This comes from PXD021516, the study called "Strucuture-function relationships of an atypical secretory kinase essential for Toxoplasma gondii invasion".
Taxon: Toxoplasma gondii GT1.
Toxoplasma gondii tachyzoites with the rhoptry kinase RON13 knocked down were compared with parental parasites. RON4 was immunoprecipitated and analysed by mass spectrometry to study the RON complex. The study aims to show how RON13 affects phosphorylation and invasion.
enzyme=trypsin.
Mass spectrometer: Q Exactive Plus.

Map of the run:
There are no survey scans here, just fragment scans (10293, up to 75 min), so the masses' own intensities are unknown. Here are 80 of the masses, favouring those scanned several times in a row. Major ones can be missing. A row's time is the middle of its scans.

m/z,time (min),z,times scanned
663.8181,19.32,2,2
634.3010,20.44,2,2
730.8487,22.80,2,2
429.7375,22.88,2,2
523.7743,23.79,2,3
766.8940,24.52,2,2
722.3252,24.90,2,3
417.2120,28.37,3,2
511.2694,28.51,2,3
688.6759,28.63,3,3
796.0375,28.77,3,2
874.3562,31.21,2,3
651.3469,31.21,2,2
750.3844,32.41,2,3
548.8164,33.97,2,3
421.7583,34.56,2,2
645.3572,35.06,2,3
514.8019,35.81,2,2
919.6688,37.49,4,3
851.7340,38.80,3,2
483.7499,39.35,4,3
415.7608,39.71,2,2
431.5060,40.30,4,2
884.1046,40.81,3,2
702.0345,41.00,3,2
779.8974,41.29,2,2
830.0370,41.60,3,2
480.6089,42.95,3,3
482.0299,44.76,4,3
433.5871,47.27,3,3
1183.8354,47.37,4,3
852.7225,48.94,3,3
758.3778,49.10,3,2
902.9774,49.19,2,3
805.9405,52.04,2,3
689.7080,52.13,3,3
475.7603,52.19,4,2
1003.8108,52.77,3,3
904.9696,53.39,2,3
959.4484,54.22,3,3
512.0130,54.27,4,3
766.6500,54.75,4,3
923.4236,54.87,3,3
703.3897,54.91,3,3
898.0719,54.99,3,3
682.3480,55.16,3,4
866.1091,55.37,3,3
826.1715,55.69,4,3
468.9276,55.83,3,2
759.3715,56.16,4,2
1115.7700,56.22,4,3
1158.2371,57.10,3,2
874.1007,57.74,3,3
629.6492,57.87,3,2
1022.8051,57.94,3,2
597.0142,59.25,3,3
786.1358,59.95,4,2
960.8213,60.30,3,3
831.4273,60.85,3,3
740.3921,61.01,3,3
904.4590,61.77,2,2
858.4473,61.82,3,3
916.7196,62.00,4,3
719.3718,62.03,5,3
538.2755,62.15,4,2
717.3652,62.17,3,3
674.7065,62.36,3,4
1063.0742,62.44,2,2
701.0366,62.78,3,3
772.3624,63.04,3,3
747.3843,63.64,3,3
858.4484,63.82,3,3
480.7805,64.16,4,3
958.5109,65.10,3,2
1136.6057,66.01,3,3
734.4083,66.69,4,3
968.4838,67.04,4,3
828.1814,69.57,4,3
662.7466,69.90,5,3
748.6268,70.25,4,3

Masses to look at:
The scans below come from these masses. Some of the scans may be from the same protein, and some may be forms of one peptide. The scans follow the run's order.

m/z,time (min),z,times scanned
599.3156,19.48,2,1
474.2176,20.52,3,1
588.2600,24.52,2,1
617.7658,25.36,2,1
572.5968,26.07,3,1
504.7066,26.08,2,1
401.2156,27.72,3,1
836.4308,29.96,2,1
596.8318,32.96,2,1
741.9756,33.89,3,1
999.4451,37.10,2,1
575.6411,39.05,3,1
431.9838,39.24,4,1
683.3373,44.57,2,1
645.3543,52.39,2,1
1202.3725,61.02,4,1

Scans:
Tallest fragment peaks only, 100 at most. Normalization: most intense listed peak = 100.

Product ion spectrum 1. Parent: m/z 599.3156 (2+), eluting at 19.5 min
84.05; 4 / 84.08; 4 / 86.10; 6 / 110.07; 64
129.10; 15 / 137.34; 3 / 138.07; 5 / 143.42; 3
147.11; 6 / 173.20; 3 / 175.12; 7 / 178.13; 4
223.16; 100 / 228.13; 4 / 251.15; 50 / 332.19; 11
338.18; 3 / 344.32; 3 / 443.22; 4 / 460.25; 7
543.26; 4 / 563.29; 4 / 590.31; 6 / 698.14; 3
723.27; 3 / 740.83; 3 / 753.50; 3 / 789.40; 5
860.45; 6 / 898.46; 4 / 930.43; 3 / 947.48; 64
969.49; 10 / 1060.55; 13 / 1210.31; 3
Shortlist:
  HISASLEQGQK, probability 99%
Source protein: Histone family DNA-binding protein (TGGT1_227970, S7UX05)
Annotated peaks: a2 (223.16) | imm H (110.07) | y9 (947.48) | b2 (251.15) | y1-H2O (129.10) | y10 (1060.55) | y3 (332.19) | y4 (460.25) | y1 (147.11) | parent-H2O²⁺ (590.31) | imm L/I (86.10) | y8 (860.45) | y7 (789.40) | y4-NH3 (443.22) | imm K-NH3 (84.08) | imm E-H2O (84.05) | b3 (338.18)

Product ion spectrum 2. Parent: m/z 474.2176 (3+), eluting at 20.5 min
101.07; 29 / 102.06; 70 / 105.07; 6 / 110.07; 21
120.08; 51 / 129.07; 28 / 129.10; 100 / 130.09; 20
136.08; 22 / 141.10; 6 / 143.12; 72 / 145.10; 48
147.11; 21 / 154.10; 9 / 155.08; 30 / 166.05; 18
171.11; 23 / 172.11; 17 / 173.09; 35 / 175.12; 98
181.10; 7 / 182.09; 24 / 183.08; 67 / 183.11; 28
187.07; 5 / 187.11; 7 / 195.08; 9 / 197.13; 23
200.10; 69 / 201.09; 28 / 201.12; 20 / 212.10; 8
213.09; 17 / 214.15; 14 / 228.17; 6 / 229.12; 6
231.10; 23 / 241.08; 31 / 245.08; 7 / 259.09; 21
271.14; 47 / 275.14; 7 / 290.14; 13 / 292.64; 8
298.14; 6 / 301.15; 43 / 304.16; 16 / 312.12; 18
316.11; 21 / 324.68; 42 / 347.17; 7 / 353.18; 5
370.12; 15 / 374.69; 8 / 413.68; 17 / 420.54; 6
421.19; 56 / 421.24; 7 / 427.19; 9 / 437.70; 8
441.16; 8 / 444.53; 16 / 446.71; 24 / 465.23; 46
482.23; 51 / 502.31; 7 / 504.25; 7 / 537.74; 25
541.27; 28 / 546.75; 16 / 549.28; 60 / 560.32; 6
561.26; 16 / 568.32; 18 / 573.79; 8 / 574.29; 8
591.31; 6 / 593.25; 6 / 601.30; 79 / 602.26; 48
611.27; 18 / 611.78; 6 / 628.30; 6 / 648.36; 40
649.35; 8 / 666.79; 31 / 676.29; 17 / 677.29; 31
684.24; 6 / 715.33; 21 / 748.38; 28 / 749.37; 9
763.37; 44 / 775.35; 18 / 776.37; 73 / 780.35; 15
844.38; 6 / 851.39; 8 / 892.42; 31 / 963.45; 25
Shortlist:
  AQEEAEDVKMDR, probability 99%
Source protein: Domain K-type RNA binding proteins family protein (TGGT1_235930, A0A125YQ53)
Annotated peaks: y1 (175.12) | imm E (102.06) | b2 (200.10) | b2-NH3 (183.08) | y4 (549.28) | y3 (421.19) | y8²⁺ (482.23) | y10-H2O²⁺ (602.26) | y6 (763.37) | a3 (301.15) | y5²⁺ (324.68) | y7 (892.42) | y11-NH3²⁺ (666.79) | imm Q (101.07) | y8 (963.45) | y9-H2O²⁺ (537.74) | y7²⁺ (446.71) | b2-H2O (182.09) | int(AED) (316.11) | b3-NH3 (312.12) | y10²⁺ (611.27) | a2 (172.11) | y9²⁺ (546.75) | y2 (290.14) | y7-H2O²⁺ (437.70) | b4-NH3 (441.16) | y4²⁺ (275.14)

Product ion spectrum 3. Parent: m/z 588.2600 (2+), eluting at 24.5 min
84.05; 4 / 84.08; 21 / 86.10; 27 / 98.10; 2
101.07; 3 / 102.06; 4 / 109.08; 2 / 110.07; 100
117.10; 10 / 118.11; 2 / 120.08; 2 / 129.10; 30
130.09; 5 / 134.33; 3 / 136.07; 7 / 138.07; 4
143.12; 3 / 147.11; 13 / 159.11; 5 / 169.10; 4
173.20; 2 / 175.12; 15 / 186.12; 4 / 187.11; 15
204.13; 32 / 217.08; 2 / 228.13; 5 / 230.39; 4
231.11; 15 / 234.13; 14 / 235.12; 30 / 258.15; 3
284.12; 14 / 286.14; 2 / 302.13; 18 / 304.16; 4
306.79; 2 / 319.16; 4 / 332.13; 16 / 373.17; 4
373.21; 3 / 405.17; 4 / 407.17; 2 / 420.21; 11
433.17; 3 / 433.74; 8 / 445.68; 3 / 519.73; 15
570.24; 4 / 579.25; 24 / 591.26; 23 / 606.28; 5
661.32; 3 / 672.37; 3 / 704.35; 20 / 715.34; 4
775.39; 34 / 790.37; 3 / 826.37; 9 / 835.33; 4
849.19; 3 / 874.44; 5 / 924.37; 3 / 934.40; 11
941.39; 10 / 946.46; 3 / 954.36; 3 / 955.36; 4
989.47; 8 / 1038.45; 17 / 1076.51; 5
Shortlist:
  HPDGYWTDGK, probability 99%
Source protein: Domain K-type RNA binding proteins family protein (TGGT1_235930, A0A125YQ53)
Annotated peaks: imm H (110.07) | y2 (204.13) | y1-H2O (129.10) | b2 (235.12) | parent-H2O²⁺ (579.25) | imm K-NH3 (84.08) | y3-NH3 (302.13) | y9 (1038.45) | b3-H2O (332.13) | y9²⁺ (519.73) | y2-NH3 (187.11) | y1 (147.11) | y4 (420.21) | y8 (941.39) | y7 (826.37) | imm Y (136.07) | y5 (606.28) | y1-NH3 (130.09) | y3 (319.16) | y7-NH3²⁺ (405.17) | y2-H2O (186.12) | y8-NH3 (924.37) | int(PDGY) (433.17) | int(GYW) (407.17) | int(TD) (217.08)

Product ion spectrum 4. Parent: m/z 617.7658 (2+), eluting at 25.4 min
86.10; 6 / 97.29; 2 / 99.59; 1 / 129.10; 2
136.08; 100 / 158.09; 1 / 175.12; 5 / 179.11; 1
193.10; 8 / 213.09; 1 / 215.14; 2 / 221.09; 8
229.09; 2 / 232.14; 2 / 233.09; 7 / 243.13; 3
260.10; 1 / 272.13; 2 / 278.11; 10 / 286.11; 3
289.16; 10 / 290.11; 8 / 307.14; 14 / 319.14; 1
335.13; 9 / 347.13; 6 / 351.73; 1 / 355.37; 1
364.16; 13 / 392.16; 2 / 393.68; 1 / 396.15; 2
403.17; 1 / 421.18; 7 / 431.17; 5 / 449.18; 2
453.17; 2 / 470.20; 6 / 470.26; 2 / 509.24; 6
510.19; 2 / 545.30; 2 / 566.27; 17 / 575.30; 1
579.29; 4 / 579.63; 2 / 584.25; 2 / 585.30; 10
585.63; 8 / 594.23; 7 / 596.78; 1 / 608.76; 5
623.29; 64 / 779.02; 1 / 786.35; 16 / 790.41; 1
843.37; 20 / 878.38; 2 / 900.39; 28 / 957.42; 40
Shortlist:
  GGYGGGYGGGYGGR, probability 99%
Source protein: Domain K-type RNA binding proteins family protein (TGGT1_235930, A0A125YQ53)
Annotated peaks: imm Y (136.08) | y7 (623.29) | y11 (957.42) | y10 (900.39) | y9 (843.37) | y6 (566.27) | y8 (786.35) | a4 (307.14) | a5 (364.16) | b3 (278.11) | y3 (289.16) | b4 (335.13) | int(GY) (221.09) | int(GY-CO) (193.10) | a6 (421.18) | b7-H2O (594.23) | y5 (509.24) | y1 (175.12) | parent-H2O²⁺ (608.76) | b6-H2O (431.17) | b5 (392.16) | y2 (232.14) | y3-NH3 (272.13) | b6 (449.18) | y8²⁺ (393.68) | b3-H2O (260.10) | y1-NH3 (158.09)

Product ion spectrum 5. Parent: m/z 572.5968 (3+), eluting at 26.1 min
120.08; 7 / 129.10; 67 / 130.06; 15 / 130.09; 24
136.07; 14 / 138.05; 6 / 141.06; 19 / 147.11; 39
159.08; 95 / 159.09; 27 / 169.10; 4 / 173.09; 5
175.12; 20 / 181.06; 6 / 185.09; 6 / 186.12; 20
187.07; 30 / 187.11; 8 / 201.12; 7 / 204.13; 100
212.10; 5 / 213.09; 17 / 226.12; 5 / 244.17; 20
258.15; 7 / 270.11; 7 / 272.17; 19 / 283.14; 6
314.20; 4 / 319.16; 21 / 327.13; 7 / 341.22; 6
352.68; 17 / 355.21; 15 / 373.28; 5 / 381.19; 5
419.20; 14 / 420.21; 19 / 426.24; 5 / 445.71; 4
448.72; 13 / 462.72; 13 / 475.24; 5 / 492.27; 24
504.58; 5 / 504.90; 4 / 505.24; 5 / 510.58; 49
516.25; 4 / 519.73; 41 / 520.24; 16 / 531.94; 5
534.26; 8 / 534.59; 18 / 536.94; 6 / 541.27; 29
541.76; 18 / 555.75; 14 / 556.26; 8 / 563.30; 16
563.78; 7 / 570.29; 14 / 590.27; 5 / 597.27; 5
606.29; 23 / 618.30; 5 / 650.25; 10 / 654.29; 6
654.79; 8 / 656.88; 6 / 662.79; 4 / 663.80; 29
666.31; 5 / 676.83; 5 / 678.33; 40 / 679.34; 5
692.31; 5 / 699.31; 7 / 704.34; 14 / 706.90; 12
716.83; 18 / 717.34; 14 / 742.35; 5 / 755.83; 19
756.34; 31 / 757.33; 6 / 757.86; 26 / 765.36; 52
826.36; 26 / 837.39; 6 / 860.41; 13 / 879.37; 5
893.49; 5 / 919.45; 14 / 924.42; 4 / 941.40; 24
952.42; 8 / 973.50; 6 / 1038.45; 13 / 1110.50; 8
Relative to scan 3, this peptide measures about 540.26 Da heavier. Recurring here: that scan's y2, y3, y4, y5, y7, y8, y9 and y9²⁺.
Shortlist:
  DAPTRHPDGYWTDGK, probability 99%
Source protein: Domain K-type RNA binding proteins family protein (TGGT1_235930, A0A125YQ53)
Annotated peaks: y2 (204.13) | a2 (159.08) | y1-H2O (129.10) | y13²⁺ (765.36) | y13³⁺ (510.58) | y9²⁺ (519.73) | b6 (678.33) | y1 (147.11) | b2 (187.07) | b5 (541.27) | imm W (159.09) | y7 (826.36) | y1-NH3 (130.09) | int(PTRH) (492.27) | y8 (941.40) | y5 (606.29) | y3 (319.16) | y2-H2O (186.12) | y4 (420.21) | y12²⁺ (716.83) | int(PD) (213.09) | int(PTR) (355.21) | b10²⁺ (555.75) | imm Y (136.07) | int(PTRHPD) (704.34) | y9 (1038.45) | b10 (1110.50) | y2-NH3 (187.11) | int(PDG) (270.11) | b12²⁺ (699.31) | int(PD-CO) (185.09) | int(APTR) (426.24) | y11²⁺ (666.31) | int(AP) (169.10) | b8²⁺ (445.71)

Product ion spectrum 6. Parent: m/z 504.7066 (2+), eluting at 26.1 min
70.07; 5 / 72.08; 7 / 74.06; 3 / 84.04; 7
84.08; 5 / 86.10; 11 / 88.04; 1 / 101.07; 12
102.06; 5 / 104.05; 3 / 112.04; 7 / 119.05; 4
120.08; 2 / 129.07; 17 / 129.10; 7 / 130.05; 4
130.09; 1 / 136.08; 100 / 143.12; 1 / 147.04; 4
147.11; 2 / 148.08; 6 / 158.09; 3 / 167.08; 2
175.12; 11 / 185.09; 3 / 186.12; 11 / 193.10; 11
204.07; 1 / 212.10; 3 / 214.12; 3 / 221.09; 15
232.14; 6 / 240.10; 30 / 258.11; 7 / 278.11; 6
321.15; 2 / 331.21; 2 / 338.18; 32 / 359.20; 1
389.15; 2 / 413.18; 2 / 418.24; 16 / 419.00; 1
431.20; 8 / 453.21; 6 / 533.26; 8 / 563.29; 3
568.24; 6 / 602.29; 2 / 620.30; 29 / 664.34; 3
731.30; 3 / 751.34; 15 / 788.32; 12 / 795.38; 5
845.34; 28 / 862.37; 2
Shortlist:
  YGGYDDYR, probability 99%
Source protein: Domain K-type RNA binding proteins family protein (TGGT1_235930, A0A125YQ53)
Annotated peaks: imm Y (136.08) | y2 (338.18) | y7 (845.34) | b2 (221.09) | y6 (788.32) | a2 (193.10) | y1 (175.12) | y3 (453.21) | b3 (278.11) | y4 (568.24) | y5 (731.30) | y1-NH3 (158.09) | y2-NH3 (321.15) | imm D (88.04)

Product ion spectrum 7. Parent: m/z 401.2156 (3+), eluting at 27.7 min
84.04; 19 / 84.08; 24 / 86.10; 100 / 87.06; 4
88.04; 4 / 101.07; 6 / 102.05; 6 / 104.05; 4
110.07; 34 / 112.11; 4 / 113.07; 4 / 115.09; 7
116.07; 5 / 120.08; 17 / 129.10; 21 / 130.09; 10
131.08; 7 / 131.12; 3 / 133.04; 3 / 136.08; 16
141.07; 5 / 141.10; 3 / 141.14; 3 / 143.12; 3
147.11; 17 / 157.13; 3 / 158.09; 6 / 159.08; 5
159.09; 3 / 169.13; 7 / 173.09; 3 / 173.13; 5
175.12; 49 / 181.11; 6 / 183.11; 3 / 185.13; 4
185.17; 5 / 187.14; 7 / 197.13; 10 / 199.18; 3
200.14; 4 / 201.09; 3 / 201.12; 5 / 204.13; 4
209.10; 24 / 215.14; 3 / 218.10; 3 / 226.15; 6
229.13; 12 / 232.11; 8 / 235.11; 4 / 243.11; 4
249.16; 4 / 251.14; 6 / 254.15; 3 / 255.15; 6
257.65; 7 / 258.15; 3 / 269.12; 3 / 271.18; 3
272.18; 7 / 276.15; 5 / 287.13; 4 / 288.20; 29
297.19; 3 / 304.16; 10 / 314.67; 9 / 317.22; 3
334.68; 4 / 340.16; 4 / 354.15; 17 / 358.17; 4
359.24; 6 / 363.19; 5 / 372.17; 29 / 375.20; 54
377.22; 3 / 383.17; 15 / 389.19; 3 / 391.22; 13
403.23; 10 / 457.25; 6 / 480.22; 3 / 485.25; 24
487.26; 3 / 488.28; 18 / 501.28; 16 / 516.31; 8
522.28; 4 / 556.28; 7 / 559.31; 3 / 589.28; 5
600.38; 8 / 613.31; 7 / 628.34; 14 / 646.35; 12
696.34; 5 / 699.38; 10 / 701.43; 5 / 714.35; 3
Shortlist:
  HAYIAGTLAER, probability 99%
Source protein: Domain K-type RNA binding proteins family protein (TGGT1_235930, A0A125YQ53)
Annotated peaks: imm L/I (86.10) | y3 (375.20) | y1 (175.12) | imm H (110.07) | b3 (372.17) | b4 (485.25) | b2 (209.10) | imm E-H2O (84.04) | y4 (488.28) | b3-H2O (354.15) | imm Y (136.08) | y6-H2O (628.34) | y6 (646.35) | y7-H2O (699.38) | y2 (304.16) | int(TL-H2O) (197.13) | y6-H2O²⁺ (314.67) | int(GT-CO) (131.08) | b6 (613.31) | int(TL-CO) (187.14) | b5 (556.28) | y1-NH3 (158.09) | a2 (181.11) | a4 (457.25) | imm E (102.05) | b7-H2O (696.34) | int(GT-H2O) (141.07) | int(GT) (159.08) | int(IA) (185.13) | y2-NH3 (287.13) | int(AY) (235.11) | y3-NH3 (358.17) | int(AE) (201.09) | int(IA-CO) (157.13) | int(AE-CO) (173.09) | int(TL) (215.14)

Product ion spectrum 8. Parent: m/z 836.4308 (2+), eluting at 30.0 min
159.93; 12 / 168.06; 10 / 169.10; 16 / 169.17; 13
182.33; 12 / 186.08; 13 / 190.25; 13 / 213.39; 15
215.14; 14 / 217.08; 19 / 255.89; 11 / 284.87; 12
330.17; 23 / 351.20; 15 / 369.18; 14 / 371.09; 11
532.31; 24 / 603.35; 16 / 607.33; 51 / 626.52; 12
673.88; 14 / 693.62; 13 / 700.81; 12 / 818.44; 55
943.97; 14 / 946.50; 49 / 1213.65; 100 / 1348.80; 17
Shortlist:
  LTDEPAVQSQAGGLASK, probability 90%
Source protein: Putative Ras-related protein Rab-5C (TGGT1_219720, S7V1U0)
Annotated peaks: y13 (1213.65) | y9 (818.44) | y13²⁺ (607.33) | y10 (946.50) | y6 (532.31) | b3 (330.17) | int(TD) (217.08) | int(PA) (169.10) | y7 (603.35) | b2 (215.14)

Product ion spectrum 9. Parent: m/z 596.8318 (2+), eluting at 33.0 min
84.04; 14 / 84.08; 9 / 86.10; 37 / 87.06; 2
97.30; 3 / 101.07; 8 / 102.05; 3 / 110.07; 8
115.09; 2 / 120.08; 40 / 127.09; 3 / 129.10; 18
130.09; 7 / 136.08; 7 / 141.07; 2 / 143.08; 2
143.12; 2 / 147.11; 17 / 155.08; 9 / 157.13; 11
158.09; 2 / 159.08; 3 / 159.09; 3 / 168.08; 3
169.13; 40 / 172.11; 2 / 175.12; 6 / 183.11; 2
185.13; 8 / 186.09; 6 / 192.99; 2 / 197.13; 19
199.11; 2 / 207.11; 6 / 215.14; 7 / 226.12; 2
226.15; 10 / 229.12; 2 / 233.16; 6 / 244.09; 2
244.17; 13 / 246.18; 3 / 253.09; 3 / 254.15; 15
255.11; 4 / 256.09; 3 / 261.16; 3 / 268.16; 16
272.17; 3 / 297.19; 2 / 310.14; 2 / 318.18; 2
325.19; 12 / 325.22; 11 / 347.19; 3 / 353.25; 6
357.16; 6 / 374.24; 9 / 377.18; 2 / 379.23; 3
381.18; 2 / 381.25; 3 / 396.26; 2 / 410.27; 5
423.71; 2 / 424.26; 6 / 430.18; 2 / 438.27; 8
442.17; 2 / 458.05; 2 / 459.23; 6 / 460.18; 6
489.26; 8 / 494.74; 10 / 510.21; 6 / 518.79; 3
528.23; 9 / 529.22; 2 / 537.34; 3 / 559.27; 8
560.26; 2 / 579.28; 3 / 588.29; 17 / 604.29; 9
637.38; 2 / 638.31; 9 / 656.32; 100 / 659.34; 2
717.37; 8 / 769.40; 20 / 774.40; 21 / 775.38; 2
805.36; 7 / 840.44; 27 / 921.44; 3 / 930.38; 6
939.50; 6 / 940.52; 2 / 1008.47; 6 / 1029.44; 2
Shortlist:
  VGPVALPPDAEK, probability 99%
Source protein: Domain K-type RNA binding proteins family protein (TGGT1_235930, A0A125YQ53)
Annotated peaks: y6 (656.32) | imm L/I (86.10) | y8 (840.44) | y7 (769.40) | a2 (129.10) | y1 (147.11) | int(PVA) (268.16) | b3 (254.15) | imm E-H2O (84.04) | int(GPVA) (325.19) | a3 (226.15) | imm K-NH3 (84.08) | y6-H2O (638.31) | y5 (559.27) | y1-NH3 (130.09) | int(PPDAE) (510.21) | b5 (424.26) | int(PVAL) (381.25) | imm E (102.05) | int(ALPP) (379.23) | y10²⁺ (518.79) | b6 (537.34) | y3 (347.19) | a5 (396.26) | int(PPD) (310.14)
Likely co-fragmented peptide: QGSFGLDDGAVK/2 at m/z 597.29, with b2 (186.09) | y2 (246.18) | y4 (374.24) | y5 (489.26) | y6 (604.29) | y8 (774.40)

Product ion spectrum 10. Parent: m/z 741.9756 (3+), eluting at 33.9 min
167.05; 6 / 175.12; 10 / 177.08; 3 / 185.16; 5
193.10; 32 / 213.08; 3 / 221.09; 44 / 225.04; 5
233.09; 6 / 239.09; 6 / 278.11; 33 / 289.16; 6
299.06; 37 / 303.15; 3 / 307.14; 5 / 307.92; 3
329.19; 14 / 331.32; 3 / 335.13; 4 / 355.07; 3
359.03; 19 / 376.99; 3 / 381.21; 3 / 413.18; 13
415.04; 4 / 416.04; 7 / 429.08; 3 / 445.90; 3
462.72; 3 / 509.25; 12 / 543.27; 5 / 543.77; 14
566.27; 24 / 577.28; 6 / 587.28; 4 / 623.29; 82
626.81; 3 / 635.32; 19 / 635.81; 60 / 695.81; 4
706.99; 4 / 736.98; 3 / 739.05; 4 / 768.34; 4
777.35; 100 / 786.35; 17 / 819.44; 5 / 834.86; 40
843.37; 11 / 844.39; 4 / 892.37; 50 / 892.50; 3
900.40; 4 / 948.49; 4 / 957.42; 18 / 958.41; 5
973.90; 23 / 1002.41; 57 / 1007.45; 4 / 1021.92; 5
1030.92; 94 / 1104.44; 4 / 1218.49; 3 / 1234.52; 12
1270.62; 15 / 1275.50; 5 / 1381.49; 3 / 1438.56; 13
Against scan 4, the neutral mass is about 989.39 Da heavier. Shared peaks include scan 4's y3, y5, y6, y7, y8, y9, y10 and y11. Shifted by that mass: that scan's b6 to 1438.56 (b14 here).
Shortlist:
  YGGYDDYRGGYGGGYGGGYGGR, probability 99%
Source protein: Domain K-type RNA binding proteins family protein (TGGT1_235930, A0A125YQ53)
Annotated peaks: y16²⁺ (777.35) | y21²⁺ (1030.92) | y7 (623.29) | y20²⁺ (1002.41) | y18²⁺ (892.37) | b2 (221.09) | y17²⁺ (834.86) | b3 (278.11) | a2 (193.10) | y6 (566.27) | y19²⁺ (973.90) | y11 (957.42) | y8 (786.35) | b14 (1438.56) | y14 (1234.52) | y5 (509.25) | y9 (843.37) | y1 (175.12) | y3 (289.16) | y21-H2O²⁺ (1021.92) | b10 (1104.44) | y15²⁺ (695.81) | int(GGYG) (335.13) | y10 (900.40)

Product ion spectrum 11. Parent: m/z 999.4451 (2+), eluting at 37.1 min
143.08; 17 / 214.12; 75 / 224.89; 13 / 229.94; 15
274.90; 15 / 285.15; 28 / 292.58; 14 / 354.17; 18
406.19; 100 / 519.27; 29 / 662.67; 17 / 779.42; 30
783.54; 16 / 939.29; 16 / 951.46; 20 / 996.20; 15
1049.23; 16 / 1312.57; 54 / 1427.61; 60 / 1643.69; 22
Shortlist:
  AAAAASQDC[Carbamidomethyl]SNGDFIIC[Carbamidomethyl]AR, probability 99%
Source protein: Carboxyvinyl-carboxyphosphonate phosphorylmutase (TGGT1_293810, A0A125YZ37)
Annotated peaks: y3 (406.19) | b3 (214.12) | y12 (1427.61) | y11 (1312.57) | y6 (779.42) | y4 (519.27) | b4 (285.15) | y8 (951.46) | b2 (143.08)

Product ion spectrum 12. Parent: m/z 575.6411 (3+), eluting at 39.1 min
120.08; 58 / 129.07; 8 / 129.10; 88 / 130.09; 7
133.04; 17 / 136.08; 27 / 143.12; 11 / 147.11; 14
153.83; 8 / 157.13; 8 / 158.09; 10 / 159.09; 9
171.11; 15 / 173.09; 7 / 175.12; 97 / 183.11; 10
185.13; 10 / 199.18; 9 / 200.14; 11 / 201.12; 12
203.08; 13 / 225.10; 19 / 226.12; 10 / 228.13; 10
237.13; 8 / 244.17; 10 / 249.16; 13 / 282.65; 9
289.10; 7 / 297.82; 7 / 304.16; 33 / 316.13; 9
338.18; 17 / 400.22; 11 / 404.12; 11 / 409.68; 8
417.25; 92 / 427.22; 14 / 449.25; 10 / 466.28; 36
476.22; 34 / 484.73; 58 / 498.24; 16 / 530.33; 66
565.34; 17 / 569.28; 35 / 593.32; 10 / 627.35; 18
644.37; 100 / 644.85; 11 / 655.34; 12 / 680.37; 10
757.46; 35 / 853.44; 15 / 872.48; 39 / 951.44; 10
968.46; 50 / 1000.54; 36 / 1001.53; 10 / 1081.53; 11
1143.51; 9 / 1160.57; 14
Shortlist:
  KLSHVC[Carbamidomethyl]GADLNILER, probability 99%
Source protein: Domain K-type RNA binding proteins family protein (TGGT1_235930, A0A125YQ53)
Annotated peaks: y5 (644.37) | y1 (175.12) | y3 (417.25) | y4 (530.33) | b9²⁺ (484.73) | b9 (968.46) | y7 (872.48) | y9 (1000.54) | b4 (466.28) | y6 (757.46) | b9-NH3²⁺ (476.22) | y2 (304.16) | int(SH) (225.10) | y5-NH3 (627.35) | b5 (565.34) | imm C(cam) (133.04) | int(LSH) (338.18) | b8 (853.44) | b8²⁺ (427.22) | y10 (1160.57) | int(LS) (201.12) | int(LN-CO) (200.14) | y3-NH3 (400.22) | int(C[Carbamidomethyl]GAD) (404.12) | b4-NH3 (449.25) | int(LS-H2O) (183.11) | int(LN) (228.13) | y1-NH3 (158.09) | int(GA) (129.07) | int(C[Carbamidomethyl]GA) (289.10)

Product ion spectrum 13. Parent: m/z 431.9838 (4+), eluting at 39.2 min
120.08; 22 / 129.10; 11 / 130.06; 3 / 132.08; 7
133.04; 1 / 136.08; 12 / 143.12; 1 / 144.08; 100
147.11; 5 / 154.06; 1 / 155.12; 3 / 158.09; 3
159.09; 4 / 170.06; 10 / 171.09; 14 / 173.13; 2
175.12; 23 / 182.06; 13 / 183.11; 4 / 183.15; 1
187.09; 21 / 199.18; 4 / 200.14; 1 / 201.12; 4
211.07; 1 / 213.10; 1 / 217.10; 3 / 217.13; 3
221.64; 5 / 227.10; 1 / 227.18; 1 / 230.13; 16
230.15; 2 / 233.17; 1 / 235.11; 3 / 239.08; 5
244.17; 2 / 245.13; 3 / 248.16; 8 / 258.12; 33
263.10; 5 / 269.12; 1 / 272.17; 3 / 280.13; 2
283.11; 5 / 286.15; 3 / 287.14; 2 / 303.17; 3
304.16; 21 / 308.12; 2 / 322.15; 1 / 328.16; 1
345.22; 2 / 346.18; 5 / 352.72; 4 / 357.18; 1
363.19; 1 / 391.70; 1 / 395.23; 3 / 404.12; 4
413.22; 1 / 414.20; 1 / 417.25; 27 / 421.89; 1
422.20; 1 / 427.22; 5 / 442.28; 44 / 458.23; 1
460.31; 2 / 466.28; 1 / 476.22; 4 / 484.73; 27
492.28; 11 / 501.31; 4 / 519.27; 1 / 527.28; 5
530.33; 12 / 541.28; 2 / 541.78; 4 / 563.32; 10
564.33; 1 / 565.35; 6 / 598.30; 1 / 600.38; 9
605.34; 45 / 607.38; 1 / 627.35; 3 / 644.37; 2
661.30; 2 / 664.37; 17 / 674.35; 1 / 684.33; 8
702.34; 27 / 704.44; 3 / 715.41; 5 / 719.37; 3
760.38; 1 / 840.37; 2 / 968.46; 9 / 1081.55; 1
The same neutral mass as scan 12, in a different charge state and at about the same time. Recurring here: scan 12's b8²⁺, b9, b9²⁺, y1, y2, y3, y4 and y5.
Shortlist:
  KLSHVC[Carbamidomethyl]GADLNILER, probability 99%
Source protein: Domain K-type RNA binding proteins family protein (TGGT1_235930, A0A125YQ53)
Annotated peaks: y3 (417.25) | b9²⁺ (484.73) | y1 (175.12) | y2 (304.16) | y4 (530.33) | b9 (968.46) | b5 (565.35) | b8²⁺ (427.22) | b9-NH3²⁺ (476.22) | int(C[Carbamidomethyl]GAD) (404.12) | y1-NH3 (158.09) | y2-H2O (286.15) | y5-NH3 (627.35) | y2-NH3 (287.14) | b10²⁺ (541.28) | y5 (644.37) | b11²⁺ (598.30) | b7²⁺ (391.70) | b6²⁺ (363.19) | b4 (466.28) | b10 (1081.55) | int(GADL) (357.18) | imm C(cam) (133.04) | int(ADLN) (414.20)

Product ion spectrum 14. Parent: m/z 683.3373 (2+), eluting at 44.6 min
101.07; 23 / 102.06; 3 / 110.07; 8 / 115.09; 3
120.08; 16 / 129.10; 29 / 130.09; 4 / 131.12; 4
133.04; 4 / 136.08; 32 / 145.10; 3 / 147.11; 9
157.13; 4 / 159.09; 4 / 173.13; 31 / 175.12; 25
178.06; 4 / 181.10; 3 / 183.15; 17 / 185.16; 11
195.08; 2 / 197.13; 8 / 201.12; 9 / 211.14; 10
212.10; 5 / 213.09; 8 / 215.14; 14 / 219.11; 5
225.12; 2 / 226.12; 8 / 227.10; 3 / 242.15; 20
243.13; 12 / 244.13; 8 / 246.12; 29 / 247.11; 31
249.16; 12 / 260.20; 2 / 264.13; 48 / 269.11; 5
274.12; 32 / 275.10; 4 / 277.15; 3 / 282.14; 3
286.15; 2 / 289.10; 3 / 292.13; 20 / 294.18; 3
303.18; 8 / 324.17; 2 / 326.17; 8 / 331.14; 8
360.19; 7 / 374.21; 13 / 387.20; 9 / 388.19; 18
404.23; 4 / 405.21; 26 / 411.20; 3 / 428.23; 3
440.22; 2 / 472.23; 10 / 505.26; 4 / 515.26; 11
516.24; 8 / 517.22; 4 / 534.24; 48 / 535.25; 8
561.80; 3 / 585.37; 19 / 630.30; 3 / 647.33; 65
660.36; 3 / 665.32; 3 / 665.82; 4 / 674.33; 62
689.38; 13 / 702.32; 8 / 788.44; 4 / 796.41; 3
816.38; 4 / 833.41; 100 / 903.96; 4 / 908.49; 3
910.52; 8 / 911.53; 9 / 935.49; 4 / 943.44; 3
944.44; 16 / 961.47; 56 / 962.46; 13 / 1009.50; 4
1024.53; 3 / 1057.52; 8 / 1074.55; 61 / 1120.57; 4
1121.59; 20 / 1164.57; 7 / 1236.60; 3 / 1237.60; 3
Shortlist:
  QYLQWLC[Carbamidomethyl]AQR, probability 99%
Source protein: Domain K-type RNA binding proteins family protein (TGGT1_235930, A0A125YQ53)
Annotated peaks: y6 (833.41) | y5 (647.33) | parent-H2O²⁺ (674.33) | y8 (1074.55) | y7 (961.47) | a2 (264.13) | y4 (534.24) | imm Y (136.08) | b2-H2O (274.12) | b3 (405.21) | y1 (175.12) | a1 (101.07) | b2 (292.13) | int(LQ) (242.15) | b3-NH3 (388.19) | y7-NH3 (944.44) | y3 (374.21) | int(YL-CO) (249.16) | b4-H2O (515.26) | b3-H2O (387.20) | b5-NH3 (702.32) | y2 (303.18) | b4-NH3 (516.24) | y8-NH3 (1057.52) | imm C(cam) (133.04) | b2-NH3 (275.10) | y6-NH3 (816.38) | y4-NH3 (517.22) | imm W (159.09) | y9 (1237.60) | int(YL) (277.15) | y5-NH3 (630.30) | int(LQW) (428.23) | y2-NH3 (286.15) | y5²⁺ (324.17)

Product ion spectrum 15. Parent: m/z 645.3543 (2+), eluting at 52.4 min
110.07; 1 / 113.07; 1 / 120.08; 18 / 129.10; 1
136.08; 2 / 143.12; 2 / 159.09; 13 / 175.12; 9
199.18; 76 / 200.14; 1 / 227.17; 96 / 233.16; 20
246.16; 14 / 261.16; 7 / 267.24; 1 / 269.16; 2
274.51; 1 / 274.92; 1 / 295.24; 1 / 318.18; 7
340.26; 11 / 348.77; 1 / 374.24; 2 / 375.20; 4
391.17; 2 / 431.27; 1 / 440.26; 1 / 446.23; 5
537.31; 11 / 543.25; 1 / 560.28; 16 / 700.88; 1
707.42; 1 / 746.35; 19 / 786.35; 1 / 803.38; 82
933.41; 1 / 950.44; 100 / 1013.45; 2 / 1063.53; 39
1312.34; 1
Shortlist:
  LLIFGWNAEAR, probability 99%
Source protein: Domain K-type RNA binding proteins family protein (TGGT1_235930, A0A125YQ53)
Annotated peaks: y8 (950.44) | b2 (227.17) | y7 (803.38) | a2 (199.18) | y9 (1063.53) | int(IF-CO) (233.16) | y6 (746.35) | imm F (120.08) | y5 (560.28) | y2 (246.16) | imm W (159.09) | b3 (340.26) | y1 (175.12) | int(IF) (261.16) | int(IFG) (318.18) | y4 (446.23) | y3 (375.20) | int(LIF) (374.24) | y5-NH3 (543.25) | int(LIFG) (431.27) | y8-NH3 (933.41) | y7-NH3 (786.35)

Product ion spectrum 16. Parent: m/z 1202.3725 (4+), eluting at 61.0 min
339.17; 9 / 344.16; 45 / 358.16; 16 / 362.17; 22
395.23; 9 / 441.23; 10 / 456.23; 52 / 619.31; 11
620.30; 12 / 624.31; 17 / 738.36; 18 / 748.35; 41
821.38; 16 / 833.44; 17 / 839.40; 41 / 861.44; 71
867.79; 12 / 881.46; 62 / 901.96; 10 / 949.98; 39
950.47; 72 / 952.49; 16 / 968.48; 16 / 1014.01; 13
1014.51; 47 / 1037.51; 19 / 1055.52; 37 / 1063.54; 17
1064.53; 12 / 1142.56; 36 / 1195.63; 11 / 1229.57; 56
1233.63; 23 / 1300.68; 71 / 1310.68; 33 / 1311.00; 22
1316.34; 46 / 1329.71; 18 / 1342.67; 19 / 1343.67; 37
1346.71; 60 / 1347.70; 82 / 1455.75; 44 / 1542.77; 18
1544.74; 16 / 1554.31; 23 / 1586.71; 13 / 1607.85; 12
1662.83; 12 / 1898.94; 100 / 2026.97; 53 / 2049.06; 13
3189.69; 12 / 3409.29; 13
Shortlist: unassigned

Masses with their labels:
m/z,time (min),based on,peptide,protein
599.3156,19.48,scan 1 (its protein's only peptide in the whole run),HISASLEQGQK,Histone family DNA-binding protein (S7UX05) (rests on one peptide)
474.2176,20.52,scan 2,AQEEAEDVKMDR,Domain K-type RNA binding proteins family protein (A0A125YQ53)
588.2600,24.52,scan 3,HPDGYWTDGK,Domain K-type RNA binding proteins family protein (A0A125YQ53)
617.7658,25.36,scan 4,GGYGGGYGGGYGGR,Domain K-type RNA binding proteins family protein (A0A125YQ53)
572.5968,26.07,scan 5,DAPTRHPDGYWTDGK,Domain K-type RNA binding proteins family protein (A0A125YQ53)
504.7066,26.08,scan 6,YGGYDDYR,Domain K-type RNA binding proteins family protein (A0A125YQ53)
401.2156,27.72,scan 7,HAYIAGTLAER,Domain K-type RNA binding proteins family protein (A0A125YQ53)
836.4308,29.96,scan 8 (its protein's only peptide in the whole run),LTDEPAVQSQAGGLASK,Putative Ras-related protein Rab-5C (S7V1U0) (rests on one peptide)
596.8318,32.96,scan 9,VGPVALPPDAEK,Domain K-type RNA binding proteins family protein (A0A125YQ53)
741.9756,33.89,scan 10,YGGYDDYRGGYGGGYGGGYGGR,Domain K-type RNA binding proteins family protein (A0A125YQ53)
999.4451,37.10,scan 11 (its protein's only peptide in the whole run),AAAAASQDC[Carbamidomethyl]SNGDFIIC[Carbamidomethyl]AR,Carboxyvinyl-carboxyphosphonate phosphorylmutase (A0A125YZ37) (rests on one peptide)
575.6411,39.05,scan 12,KLSHVC[Carbamidomethyl]GADLNILER,Domain K-type RNA binding proteins family protein (A0A125YQ53)
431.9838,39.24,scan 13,KLSHVC[Carbamidomethyl]GADLNILER,Domain K-type RNA binding proteins family protein (A0A125YQ53)
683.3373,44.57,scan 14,QYLQWLC[Carbamidomethyl]AQR,Domain K-type RNA binding proteins family protein (A0A125YQ53)
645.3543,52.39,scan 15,LLIFGWNAEAR,Domain K-type RNA binding proteins family protein (A0A125YQ53)
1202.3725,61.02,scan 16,no label,-

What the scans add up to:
- Scans 2, 3, 4, 5, 6, 7, 9, 10, 12, 13, 14 and 15: 11 peptides of Domain K-type RNA binding proteins family protein (TGGT1_235930, A0A125YQ53). These scans cover residues 2-13, 96-110, 135-149, 179-190, 324-334, 339-348, 407-417 and 457-478 of its 570 residues.